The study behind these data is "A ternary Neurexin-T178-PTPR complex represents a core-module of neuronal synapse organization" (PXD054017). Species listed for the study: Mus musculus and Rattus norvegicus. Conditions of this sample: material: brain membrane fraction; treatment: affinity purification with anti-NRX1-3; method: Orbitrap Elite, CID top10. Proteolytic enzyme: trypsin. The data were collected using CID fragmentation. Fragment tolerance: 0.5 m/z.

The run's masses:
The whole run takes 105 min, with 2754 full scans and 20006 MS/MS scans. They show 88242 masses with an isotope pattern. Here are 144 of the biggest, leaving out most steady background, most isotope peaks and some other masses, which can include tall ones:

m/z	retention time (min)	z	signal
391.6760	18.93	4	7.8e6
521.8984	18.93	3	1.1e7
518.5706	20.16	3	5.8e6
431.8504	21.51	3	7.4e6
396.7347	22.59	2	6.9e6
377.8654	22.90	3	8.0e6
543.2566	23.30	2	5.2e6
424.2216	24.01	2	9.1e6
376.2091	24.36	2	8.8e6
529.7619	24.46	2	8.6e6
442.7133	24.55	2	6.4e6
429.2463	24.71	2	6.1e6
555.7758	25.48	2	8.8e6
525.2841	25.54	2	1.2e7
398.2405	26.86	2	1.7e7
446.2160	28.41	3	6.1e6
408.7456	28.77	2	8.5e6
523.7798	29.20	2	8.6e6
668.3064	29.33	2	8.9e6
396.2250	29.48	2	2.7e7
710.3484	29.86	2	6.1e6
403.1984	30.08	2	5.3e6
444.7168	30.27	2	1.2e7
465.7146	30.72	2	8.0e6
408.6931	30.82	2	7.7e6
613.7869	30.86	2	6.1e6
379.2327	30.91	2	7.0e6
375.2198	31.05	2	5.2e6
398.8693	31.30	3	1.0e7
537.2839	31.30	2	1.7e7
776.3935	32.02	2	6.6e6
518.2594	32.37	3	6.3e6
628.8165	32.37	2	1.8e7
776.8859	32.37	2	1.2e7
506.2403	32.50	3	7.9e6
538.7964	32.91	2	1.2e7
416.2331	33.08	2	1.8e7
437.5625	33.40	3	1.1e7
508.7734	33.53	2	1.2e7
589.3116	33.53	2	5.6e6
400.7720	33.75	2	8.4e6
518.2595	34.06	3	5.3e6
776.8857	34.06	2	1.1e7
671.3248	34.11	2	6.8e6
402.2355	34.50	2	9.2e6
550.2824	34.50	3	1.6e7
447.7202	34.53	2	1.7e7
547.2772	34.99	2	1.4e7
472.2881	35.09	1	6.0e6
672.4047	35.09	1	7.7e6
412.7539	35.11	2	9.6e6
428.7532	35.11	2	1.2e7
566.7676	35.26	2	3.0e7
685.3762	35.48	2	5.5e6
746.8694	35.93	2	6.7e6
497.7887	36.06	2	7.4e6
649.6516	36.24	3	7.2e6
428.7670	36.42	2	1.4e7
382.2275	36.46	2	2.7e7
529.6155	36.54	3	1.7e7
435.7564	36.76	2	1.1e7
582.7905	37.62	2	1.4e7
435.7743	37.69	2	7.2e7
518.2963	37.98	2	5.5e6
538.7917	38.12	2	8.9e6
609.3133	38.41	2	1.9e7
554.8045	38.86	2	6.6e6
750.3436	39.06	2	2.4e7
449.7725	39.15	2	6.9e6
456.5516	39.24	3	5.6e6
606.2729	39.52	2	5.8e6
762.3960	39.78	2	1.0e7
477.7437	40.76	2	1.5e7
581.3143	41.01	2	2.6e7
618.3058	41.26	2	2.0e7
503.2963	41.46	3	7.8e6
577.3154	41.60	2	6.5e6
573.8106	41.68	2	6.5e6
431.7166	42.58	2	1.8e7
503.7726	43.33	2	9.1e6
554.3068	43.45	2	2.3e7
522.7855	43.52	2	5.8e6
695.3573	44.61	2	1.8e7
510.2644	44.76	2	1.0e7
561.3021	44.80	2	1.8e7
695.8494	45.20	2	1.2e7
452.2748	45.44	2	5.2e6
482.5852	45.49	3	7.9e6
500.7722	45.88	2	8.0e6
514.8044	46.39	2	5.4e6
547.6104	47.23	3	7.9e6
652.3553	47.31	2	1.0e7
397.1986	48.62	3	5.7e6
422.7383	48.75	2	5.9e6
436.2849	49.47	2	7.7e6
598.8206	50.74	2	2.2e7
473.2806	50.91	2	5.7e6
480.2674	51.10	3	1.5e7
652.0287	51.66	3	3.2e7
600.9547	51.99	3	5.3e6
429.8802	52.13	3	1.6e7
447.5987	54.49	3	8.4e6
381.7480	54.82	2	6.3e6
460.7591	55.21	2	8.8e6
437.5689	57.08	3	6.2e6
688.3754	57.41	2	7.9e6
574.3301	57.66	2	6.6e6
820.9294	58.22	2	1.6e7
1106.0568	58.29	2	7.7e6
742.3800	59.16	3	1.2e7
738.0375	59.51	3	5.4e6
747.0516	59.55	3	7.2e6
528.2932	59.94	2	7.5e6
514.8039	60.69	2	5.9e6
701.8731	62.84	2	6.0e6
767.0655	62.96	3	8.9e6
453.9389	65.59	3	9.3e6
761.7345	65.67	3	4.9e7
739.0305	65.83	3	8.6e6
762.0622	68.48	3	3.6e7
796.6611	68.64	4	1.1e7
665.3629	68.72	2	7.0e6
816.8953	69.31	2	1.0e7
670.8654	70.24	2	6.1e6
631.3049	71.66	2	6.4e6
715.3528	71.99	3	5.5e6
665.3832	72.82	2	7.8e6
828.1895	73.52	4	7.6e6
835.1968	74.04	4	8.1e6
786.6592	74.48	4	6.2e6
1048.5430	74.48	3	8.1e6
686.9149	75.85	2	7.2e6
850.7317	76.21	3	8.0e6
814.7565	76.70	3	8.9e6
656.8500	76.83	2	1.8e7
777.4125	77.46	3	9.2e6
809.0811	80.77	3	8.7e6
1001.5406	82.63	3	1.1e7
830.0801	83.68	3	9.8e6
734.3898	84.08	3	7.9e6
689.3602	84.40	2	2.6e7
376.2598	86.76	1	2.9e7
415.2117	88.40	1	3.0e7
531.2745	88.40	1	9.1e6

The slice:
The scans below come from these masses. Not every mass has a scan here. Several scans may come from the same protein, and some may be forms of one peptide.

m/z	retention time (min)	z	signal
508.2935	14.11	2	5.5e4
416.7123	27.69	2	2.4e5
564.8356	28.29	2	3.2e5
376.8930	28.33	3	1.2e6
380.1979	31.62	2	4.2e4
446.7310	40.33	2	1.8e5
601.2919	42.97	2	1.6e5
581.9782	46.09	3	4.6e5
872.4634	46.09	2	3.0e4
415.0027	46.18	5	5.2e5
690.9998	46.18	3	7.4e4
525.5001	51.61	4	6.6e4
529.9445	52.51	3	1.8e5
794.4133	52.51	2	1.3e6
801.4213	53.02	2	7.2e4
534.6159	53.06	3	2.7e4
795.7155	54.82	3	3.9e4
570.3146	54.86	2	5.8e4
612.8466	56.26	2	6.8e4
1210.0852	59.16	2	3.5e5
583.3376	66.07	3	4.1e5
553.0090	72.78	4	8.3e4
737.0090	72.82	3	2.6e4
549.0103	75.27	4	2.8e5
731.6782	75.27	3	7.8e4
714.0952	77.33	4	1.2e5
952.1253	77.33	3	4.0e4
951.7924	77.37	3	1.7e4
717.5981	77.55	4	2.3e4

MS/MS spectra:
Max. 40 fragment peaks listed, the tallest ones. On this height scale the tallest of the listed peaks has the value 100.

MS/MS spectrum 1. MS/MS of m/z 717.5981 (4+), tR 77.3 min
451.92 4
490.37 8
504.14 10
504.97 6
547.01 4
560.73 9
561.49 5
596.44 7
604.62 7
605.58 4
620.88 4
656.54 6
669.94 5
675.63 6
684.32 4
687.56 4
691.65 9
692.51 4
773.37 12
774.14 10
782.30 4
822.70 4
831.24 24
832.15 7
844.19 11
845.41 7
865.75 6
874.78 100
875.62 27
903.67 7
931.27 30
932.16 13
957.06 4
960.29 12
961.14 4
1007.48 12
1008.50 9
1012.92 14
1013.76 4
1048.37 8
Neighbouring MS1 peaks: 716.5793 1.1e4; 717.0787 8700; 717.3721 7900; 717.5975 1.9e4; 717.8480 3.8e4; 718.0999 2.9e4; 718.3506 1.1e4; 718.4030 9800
Proposed sequence: MHC[Propionamide]C[Carbamidomethyl]VAAYISDYAFLGTALLPHQSK
Posterior probability: 35%
Peak annotations: y16^2+ at 874.78, y17^2+ at 931.27, y15^2+ at 831.24, y18^2+ at 1012.92, b6 at 773.37, b8 at 1007.48, b8^2+ at 504.14, b9^2+ at 560.73, b8 13C at 1008.50, y19^2+ at 1048.37, y5 at 596.44, y12^2+ at 656.54, b5-18 at 684.32

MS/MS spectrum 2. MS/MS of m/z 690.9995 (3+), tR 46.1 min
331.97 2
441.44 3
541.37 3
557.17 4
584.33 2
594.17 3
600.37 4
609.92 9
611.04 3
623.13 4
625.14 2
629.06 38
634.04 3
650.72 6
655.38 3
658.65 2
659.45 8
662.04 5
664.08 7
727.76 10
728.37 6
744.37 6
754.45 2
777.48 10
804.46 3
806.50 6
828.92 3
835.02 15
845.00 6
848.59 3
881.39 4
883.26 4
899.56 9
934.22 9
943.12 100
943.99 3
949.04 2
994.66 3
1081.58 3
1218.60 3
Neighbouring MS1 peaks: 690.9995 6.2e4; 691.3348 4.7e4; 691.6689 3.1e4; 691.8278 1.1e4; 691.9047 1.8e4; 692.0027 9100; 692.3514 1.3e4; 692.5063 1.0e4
Proposed sequence: SVSEDVHVHSLHC[Carbamidomethyl]YFVR
Posterior probability: 99%
Peak annotations: y15^2+ at 943.12, y15^3+ at 629.06, y13^2+ at 835.02, y12^2+ at 777.48, y11^2+ at 727.76, y14^2+ or b15^2+ at 899.56, y15-18^2+ at 934.22, y9^2+ at 609.92, y10^2+ at 659.45, y6 at 881.39, y6^2+ at 441.44, y8^2+ at 541.37, y9 at 1218.60, y7 at 994.66, y8 at 1081.58, y4 at 584.33, b7 at 754.45, b16^2+ at 949.04

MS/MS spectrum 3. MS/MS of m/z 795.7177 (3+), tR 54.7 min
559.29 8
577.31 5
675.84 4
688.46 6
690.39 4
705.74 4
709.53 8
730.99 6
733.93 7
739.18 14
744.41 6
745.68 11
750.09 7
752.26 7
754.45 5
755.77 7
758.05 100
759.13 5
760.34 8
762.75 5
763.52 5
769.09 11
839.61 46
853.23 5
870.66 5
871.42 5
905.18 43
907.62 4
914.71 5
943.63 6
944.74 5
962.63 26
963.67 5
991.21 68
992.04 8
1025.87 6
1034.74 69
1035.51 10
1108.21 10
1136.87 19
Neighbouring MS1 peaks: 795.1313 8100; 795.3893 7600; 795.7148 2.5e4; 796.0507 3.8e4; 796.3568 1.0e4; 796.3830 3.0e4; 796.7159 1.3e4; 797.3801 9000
Proposed sequence: LGFSGDMYPRPEQYGQVTSPR
Posterior probability: 99%
Peak annotations: y13^2+ at 758.05, y18^2+ at 1034.74, y17^2+ at 991.21, y14^2+ at 839.61, y15^2+ at 905.18, y16^2+ at 962.63, y20^2+ at 1136.87, y19^3+ at 739.18, y19^2+ at 1108.21, y12^2+ at 709.53, y7 at 744.41, b6 at 577.31, b12^2+ at 675.84, y8 at 907.62

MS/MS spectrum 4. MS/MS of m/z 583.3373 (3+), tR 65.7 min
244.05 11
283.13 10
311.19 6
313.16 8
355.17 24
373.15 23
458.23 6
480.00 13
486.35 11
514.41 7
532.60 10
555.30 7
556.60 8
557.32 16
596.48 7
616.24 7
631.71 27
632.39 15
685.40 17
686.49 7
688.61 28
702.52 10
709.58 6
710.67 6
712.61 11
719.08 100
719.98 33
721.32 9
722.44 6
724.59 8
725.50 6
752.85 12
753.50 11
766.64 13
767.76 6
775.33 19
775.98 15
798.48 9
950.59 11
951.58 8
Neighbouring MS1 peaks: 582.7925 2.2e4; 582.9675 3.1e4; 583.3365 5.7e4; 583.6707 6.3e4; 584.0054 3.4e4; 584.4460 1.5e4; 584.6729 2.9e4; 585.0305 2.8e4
Proposed sequence: VVNPPTLTQLQALEPK
Posterior probability: 99%
Peak annotations: b13^2+ at 688.61, b12^2+ at 631.71, y3-18 at 355.17, y3 at 373.15, y14^2+ at 775.33, y6 at 685.40, y5 at 557.32, y14-18^2+ at 766.64, b14^2+ at 752.85, y4 at 486.35, y2 at 244.05, b9 at 950.59, b10^2+ at 532.60, b7 at 721.32, y7 at 798.48, b9 13C at 951.58, b3 at 313.16, y6 13C at 686.49, b11^2+ at 596.48, y9^2+ at 514.41, y13-18^2+ at 709.58

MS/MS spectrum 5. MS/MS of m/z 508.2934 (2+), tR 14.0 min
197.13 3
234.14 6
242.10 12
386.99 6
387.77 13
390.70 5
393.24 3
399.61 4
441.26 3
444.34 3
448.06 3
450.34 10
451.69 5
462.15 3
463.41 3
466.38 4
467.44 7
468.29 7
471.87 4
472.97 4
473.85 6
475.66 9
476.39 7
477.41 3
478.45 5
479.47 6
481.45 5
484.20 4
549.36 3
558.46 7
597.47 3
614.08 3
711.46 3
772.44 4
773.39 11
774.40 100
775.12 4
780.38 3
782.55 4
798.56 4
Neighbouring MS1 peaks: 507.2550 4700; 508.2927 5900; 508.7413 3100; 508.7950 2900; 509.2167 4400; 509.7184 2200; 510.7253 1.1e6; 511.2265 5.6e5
Proposed sequence: LKPQVSESK
Posterior probability: 98%
Peak annotations: y7 at 774.40, y7^2+ at 387.77, b2 at 242.10, y4 or b4-17 at 450.34, b4 at 467.44, y2 at 234.14, b7 at 782.55

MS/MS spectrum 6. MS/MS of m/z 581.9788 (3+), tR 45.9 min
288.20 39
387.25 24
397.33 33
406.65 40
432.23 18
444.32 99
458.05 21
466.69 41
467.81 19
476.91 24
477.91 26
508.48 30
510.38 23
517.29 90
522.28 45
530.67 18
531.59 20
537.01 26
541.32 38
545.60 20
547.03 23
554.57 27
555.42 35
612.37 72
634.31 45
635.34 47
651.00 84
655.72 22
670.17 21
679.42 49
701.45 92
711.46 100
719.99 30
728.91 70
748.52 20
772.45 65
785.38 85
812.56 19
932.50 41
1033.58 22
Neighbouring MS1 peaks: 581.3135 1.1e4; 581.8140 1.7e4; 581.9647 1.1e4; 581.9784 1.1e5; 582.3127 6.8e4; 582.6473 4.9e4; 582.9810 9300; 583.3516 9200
Proposed sequence: RDGVLAVTC[Carbamidomethyl]AQEGVIR
Posterior probability: 99%
Peak annotations: b7 at 711.46, y4 at 444.32, y6 at 701.45, y9^2+ at 517.29, b15^2+ at 785.38, b12^2+ at 651.00, b6 at 612.37, b14^2+ at 728.91, y7 at 772.45, b13^2+ at 679.42, b10^2+ at 522.28, y8 at 932.50, y8^2+ at 466.69, b8^2+ at 406.65, y2 at 288.20, b5 at 541.32, b14-18^2+ at 719.99, b9-18^2+ at 477.91, y3 at 387.25, y9 at 1033.58, b8 at 812.56

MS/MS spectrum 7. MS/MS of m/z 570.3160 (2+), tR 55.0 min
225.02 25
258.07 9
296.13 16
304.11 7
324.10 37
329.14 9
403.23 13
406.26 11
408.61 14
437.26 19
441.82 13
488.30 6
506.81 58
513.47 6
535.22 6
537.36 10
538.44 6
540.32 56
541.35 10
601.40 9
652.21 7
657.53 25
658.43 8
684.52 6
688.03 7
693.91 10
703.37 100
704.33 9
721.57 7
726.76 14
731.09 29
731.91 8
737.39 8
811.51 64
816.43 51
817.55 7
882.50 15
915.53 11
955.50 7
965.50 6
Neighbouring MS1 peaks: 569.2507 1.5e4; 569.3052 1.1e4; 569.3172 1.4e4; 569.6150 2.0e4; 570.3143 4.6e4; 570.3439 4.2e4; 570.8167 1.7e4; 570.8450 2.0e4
Proposed sequence: [Formyl]-VPVLYHVER
Posterior probability: 85%
Peak annotations: y5 at 703.37, y8^2+ at 506.81, y4 at 540.32, y6 at 816.43, b3 at 324.10, b2 at 225.02, b4 at 437.26, a3 at 296.13, y3 at 403.23, y7 at 915.53, y4 13C at 541.35, y5 13C at 704.33, b6 at 737.39, y2 at 304.11, y6 13C at 817.55, b8 at 965.50

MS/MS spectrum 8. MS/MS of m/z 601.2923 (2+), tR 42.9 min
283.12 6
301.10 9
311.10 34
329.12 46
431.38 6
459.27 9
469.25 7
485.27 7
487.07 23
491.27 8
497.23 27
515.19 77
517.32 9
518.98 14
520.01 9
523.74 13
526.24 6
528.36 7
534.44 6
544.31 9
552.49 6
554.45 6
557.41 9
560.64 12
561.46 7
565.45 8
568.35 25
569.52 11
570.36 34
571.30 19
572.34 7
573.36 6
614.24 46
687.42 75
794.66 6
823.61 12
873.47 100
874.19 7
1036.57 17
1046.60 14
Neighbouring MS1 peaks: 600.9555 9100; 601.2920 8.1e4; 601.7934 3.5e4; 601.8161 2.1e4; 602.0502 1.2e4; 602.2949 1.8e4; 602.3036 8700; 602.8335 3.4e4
Proposed sequence: [Formyl]-HYWVPTSQR
Posterior probability: 85%
Peak annotations: y7 at 873.47, b3 at 515.19, y6 at 687.42, b4 at 614.24, b2 at 329.12, b2-18 at 311.10, b3-18 at 497.23, a3 at 487.07, y8 at 1036.57, y8^2+ at 518.98, a2 at 301.10, y4 at 491.27

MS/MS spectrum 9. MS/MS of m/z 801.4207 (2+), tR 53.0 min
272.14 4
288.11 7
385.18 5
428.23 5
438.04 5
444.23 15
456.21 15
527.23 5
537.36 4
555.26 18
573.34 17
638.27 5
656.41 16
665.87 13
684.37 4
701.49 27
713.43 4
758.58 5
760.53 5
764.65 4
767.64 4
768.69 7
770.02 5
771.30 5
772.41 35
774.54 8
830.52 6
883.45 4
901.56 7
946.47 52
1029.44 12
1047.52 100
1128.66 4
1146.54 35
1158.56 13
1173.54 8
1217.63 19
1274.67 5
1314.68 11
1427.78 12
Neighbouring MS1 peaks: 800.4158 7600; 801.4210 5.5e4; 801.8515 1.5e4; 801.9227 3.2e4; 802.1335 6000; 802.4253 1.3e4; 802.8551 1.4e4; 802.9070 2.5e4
Compared with scan 6, this peptide measures about 142.09 Da lighter. Shared peaks include scan 6's y2, y4, y6 and y7.
Proposed sequence: DGVLAVTC[Propionamide]AQEGVIR
Posterior probability: 90%
Peak annotations: y9 at 1047.52, y8 at 946.47, y7 at 772.41, y10 at 1146.54, y6 at 701.49, y11 at 1217.63, b6 at 555.26, y5 at 573.34, b7 at 656.41, y4 at 444.23, b5 at 456.21, y12^2+ at 665.87, b11 at 1158.56, b10 at 1029.44, b14 at 1427.78, b13 at 1314.68, b9 at 901.56, y2 at 288.11, b8 at 830.52, b7-18 at 638.27, b4 at 385.18, a6 at 527.23, a5 at 428.23, b5-18 at 438.04, b3 at 272.14, b6-18 at 537.36, y6-17 at 684.37, b9-18 at 883.45, y10-18 at 1128.66

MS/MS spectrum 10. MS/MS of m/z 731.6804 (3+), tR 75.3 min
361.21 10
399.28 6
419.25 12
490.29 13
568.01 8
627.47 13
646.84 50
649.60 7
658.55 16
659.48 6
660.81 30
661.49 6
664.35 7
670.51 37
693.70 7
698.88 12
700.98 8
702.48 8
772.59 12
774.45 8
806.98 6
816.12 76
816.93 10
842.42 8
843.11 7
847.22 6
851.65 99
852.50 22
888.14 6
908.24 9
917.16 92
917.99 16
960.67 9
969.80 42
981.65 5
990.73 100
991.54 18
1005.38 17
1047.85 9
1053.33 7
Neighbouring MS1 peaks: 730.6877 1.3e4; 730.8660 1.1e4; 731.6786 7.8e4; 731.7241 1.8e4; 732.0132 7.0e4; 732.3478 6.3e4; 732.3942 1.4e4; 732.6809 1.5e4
Proposed sequence: VNFMASLDHSMWFHAPFR
Posterior probability: 99%
Peak annotations: y16^2+ at 990.73, y14^2+ at 851.65, y15^2+ at 917.16, y13^2+ at 816.12, y16^3+ at 660.81, y10^2+ at 658.55, y5 at 627.47, y4 at 490.29, y3 at 419.25, y17^3+ at 698.88, y12^2+ at 772.59, b3 at 361.21, y17^2+ at 1047.85, y7 at 960.67, y14-18^2+ at 842.42, y6 at 774.45, y14^3+ at 568.01, y13-18^2+ at 806.98, b15^2+ at 888.14, y16-18^2+ at 981.65

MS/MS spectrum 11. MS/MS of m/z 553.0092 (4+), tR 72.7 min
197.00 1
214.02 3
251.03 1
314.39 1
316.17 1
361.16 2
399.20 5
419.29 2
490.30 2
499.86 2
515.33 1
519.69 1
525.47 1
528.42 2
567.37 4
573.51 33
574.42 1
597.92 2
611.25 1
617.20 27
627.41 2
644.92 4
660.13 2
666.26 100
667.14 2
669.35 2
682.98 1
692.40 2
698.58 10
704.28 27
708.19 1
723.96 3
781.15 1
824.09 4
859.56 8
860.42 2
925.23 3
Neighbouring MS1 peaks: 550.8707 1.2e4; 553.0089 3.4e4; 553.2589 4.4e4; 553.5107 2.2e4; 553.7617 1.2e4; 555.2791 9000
Against scan 10, this peptide measures about 15.99 Da heavier. Moved by the same mass, divided by the ion's charge: scan 10's y13^2+ to 824.09, y14^2+ to 859.56, y14^3+ to 573.51, y15^2+ to 925.23, y17^3+ to 704.28.
Proposed sequence: VNFMASLDHSM[Oxidation]WFHAPFR
Posterior probability: 98%
Peak annotations: y10^2+ or y16^3+ at 666.26, y14^3+ at 573.51, y15^3+ at 617.20, y17^3+ at 704.28, y14^2+ at 859.56, y9^3+ at 399.20, y13^2+ at 824.09, b2 at 214.02, y11^2+ at 723.96, y15^2+ at 925.23

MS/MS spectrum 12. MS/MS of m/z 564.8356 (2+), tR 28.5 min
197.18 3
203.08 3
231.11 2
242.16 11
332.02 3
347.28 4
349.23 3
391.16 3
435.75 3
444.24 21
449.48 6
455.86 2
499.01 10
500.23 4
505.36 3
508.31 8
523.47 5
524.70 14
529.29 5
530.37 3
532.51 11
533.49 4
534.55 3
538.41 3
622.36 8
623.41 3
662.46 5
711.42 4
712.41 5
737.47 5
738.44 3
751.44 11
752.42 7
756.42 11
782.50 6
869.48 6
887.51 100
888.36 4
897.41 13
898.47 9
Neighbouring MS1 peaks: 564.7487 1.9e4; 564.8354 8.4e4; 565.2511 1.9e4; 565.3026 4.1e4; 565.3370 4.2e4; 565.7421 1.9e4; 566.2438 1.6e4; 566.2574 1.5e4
Against scan 5, the neutral mass is about 113.08 Da heavier. Shared peaks include scan 5's b2 and b7. Shifted by that mass, divided by the ion's charge: scan 5's y2 to 347.28 (y3 here), y7 to 887.51 (y8 here), y7^2+ to 444.24 (y8^2+ here).
Proposed sequence: LKPQVSESKL
Posterior probability: 99%
Peak annotations: y8 at 887.51, y8^2+ at 444.24, b2 at 242.16, y9^2+ at 508.31, b7 at 782.50, y6 at 662.46, y3 at 347.28, y8 13C at 888.36, a5 at 538.41

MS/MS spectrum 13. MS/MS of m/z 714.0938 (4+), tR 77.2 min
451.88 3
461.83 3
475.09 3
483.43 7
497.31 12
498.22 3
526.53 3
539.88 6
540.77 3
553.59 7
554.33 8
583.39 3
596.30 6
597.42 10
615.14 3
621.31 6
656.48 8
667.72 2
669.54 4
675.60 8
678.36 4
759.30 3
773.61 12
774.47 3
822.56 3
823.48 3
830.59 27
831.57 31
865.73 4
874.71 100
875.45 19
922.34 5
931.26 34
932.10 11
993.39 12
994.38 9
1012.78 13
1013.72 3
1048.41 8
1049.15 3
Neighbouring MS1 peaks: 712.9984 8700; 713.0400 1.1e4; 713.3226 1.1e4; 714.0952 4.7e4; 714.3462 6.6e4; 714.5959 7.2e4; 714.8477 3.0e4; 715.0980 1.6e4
Proposed sequence: MHC[Carbamidomethyl]C[Carbamidomethyl]VAAYISDYAFLGTALLPHQSK
Posterior probability: 99%
Peak annotations: y16^2+ at 874.71, y17^2+ at 931.26, b7 or y15^2+ at 830.59, y8-18 at 875.45, y18^2+ at 1012.78, b8^2+ at 497.31, y14^2+ at 773.61, b8 at 993.39, b10^2+ at 597.42, y12^2+ at 656.48, y5 at 596.30, b6 at 759.30, y7 at 822.56

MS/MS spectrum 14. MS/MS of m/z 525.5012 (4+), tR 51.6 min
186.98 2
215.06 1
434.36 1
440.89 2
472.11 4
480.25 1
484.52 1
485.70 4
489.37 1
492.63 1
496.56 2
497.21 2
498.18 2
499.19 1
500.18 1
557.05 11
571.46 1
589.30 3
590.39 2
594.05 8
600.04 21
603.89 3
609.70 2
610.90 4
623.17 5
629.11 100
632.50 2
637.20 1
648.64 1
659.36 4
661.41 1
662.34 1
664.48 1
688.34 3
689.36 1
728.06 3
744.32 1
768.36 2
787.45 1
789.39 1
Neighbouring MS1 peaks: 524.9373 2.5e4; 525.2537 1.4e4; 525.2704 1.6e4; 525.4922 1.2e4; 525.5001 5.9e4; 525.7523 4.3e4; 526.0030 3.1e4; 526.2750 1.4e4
Proposed sequence: S[Formyl]VSEDVHVHSLHC[Carbamidomethyl]YFVR
Posterior probability: 30%
Runners-up: [Formyl]-SVSEDVHVHSLHC[Carbamidomethyl]YFVR, probability 20%; SVS[Formyl]EDVHVHSLHC[Carbamidomethyl]YFVR, probability 20%
Peak annotations, assuming the first: y15^3+ at 629.11, y14^3+ at 600.04, y13^3+ at 557.05, y10^2+ at 659.36, y11^3+ at 485.70, y11^2+ at 728.06

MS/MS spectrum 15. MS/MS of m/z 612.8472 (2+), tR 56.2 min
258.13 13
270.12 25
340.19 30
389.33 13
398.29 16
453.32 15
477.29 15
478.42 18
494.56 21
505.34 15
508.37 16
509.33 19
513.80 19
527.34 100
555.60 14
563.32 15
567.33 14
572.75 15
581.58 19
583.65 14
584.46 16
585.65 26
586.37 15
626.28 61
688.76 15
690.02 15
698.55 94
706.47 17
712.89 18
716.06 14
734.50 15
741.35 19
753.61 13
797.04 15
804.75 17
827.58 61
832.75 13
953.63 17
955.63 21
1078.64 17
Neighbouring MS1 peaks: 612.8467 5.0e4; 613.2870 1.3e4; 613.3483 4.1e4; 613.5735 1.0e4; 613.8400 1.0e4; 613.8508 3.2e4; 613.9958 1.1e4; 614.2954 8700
Proposed sequence: [Formyl]-VAAQEVPIEIK
Posterior probability: 90%
Peak annotations: b5 at 527.34, y6 at 698.55, y7 at 827.58, b6 at 626.28, b3 at 270.12, y8 at 955.63, b5-18 at 509.33, y9^2+ at 513.80, y8^2+ at 478.42, b10 at 1078.64, b7-17 at 706.47, b4 at 398.29, y3 at 389.33

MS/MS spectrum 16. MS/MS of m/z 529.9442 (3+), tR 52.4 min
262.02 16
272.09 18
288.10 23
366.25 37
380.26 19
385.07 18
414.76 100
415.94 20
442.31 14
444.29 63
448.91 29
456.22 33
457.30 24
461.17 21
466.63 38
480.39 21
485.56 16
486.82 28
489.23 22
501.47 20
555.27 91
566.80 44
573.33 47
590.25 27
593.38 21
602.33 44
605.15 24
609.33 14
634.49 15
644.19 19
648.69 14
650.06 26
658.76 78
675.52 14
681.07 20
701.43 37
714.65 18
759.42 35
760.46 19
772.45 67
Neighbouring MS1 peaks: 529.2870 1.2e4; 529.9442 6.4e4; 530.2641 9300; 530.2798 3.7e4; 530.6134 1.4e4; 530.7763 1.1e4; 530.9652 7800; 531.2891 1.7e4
Relative to scan 9, the neutral mass is about 14.02 Da lighter. The peaks in common include scan 9's b3, b5, b6, y2, y4, y5, y6 and y7. Moved by the same mass, divided by the ion's charge: that scan's y12^2+ to 658.76.
Proposed sequence: DGVLAVTC[Carbamidomethyl]AQEGVIR
Posterior probability: 99%
Peak annotations: b6 at 555.27, y12^2+ at 658.76, y7 at 772.45, y4 at 444.29, y5 at 573.33, y11^2+ at 602.33, y10^2+ at 566.80, y8^2+ at 466.63, y6 at 701.43, b5 at 456.22, y2 at 288.10, b3 at 272.09

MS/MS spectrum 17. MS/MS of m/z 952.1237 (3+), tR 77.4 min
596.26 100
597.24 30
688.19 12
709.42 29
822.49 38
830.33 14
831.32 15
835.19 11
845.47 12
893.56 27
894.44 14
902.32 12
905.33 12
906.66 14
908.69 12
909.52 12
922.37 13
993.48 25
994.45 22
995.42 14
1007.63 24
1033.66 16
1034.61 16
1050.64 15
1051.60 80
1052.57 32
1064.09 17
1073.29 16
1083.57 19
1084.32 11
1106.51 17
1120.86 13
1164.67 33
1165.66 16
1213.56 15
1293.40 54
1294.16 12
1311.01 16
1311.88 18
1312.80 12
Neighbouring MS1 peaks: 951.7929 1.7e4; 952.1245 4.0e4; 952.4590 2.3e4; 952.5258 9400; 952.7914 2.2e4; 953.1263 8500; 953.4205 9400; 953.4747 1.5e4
Proposed sequence: MHC[Carbamidomethyl]C[Carbamidomethyl]VAAYISDYAFLGTALLPHQSK picked at isotope +1
Posterior probability: 99%
Peak annotations: y5 at 596.26, y10 at 1051.60, y23^2+ at 1293.40, y7 at 822.49, y11 at 1164.67, y10 13C at 1052.57, y6 at 709.42, y8 at 893.56, b8 at 993.48, b18-18^2+ at 1007.63, y20^2+ at 1083.57, y12 at 1311.88, b19-18^2+ at 1064.09, b9 at 1106.51, b19^2+ at 1073.29, y11 13C at 1165.66, b7 at 830.33, y8 13C at 894.44, y12 13C at 1312.80, b5 at 688.19, b14^2+ at 845.47

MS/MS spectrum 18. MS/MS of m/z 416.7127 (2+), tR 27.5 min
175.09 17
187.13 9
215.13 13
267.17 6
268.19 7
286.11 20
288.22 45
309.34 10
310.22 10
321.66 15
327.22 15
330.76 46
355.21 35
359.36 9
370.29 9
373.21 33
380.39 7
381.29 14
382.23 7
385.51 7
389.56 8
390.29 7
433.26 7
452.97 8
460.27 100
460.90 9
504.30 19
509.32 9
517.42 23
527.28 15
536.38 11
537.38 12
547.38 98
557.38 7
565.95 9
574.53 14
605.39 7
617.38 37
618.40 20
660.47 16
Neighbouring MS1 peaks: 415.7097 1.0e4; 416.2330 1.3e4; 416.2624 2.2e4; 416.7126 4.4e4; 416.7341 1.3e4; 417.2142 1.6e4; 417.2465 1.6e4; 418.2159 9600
Proposed sequence: GDLSGDLR
Posterior probability: 98%
Peak annotations: y4 at 460.27, y5 at 547.38, y6^2+ at 330.76, y2 at 288.22, b4-18 at 355.21, b4 at 373.21, b3 at 286.11, y1 at 175.09, y6 at 660.47, b6-18 at 527.28, b3-18 at 268.19

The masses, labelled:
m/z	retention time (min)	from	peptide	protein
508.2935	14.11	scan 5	LKPQVSESK	Acot8
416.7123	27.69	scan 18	GDLSGDLR	Acot8
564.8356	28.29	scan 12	LKPQVSESKL	Acot8
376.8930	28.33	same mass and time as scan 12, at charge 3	LKPQVSESKL	Acot8
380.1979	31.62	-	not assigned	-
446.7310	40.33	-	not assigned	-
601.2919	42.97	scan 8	[Formyl]-HYWVPTSQR	Acot8
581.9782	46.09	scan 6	RDGVLAVTC[Carbamidomethyl]AQEGVIR	Acot8
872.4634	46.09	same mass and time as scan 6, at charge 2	RDGVLAVTC[Carbamidomethyl]AQEGVIR	Acot8
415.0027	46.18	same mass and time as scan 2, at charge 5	SVSEDVHVHSLHC[Carbamidomethyl]YFVR	Acot8
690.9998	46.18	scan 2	SVSEDVHVHSLHC[Carbamidomethyl]YFVR	Acot8
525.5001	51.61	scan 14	S[Formyl]VSEDVHVHSLHC[Carbamidomethyl]YFVR (only a guess)	Acot8, if the peptide is right
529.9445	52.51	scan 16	DGVLAVTC[Carbamidomethyl]AQEGVIR	Acot8
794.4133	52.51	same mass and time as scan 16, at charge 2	DGVLAVTC[Carbamidomethyl]AQEGVIR	Acot8
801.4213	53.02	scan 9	DGVLAVTC[Propionamide]AQEGVIR	Acot8
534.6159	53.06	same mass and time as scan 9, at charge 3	DGVLAVTC[Propionamide]AQEGVIR	Acot8
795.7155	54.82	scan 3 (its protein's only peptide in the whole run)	LGFSGDMYPRPEQYGQVTSPR	Zic1 (rests on one peptide)
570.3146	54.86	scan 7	[Formyl]-VPVLYHVER	Acot8
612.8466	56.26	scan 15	[Formyl]-VAAQEVPIEIK	Acot8
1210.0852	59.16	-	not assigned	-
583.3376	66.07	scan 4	VVNPPTLTQLQALEPK	Acot8
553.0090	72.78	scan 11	VNFMASLDHSM[Oxidation]WFHAPFR	Acot8
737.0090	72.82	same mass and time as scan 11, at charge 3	VNFMASLDHSM[Oxidation]WFHAPFR	Acot8
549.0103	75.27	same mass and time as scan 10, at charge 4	VNFMASLDHSMWFHAPFR	Acot8
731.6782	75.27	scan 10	VNFMASLDHSMWFHAPFR	Acot8
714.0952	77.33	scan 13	MHC[Carbamidomethyl]C[Carbamidomethyl]VAAYISDYAFLGTALLPHQSK	Acot8
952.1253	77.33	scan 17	MHC[Carbamidomethyl]C[Carbamidomethyl]VAAYISDYAFLGTALLPHQSK picked at isotope +1	Acot8
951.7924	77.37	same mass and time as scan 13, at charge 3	MHC[Carbamidomethyl]C[Carbamidomethyl]VAAYISDYAFLGTALLPHQSK	Acot8
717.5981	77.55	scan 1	MHC[Propionamide]C[Carbamidomethyl]VAAYISDYAFLGTALLPHQSK (only a guess)	Acot8, if the peptide is right

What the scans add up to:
- Scans 2, 4, 5, 6, 7, 8, 9, 10, 11, 12, 13, 15, 16, 17 and 18: 12 peptides of Acyl-coenzyme A thioesterase 8 (Acot8, P58137). These scans cover residues 17-24, 46-54, 71-87, 93-101, 179-205, 223-247, 250-267 and 295-320 of its 320 residues. Scans 1 and 14 may belong here too.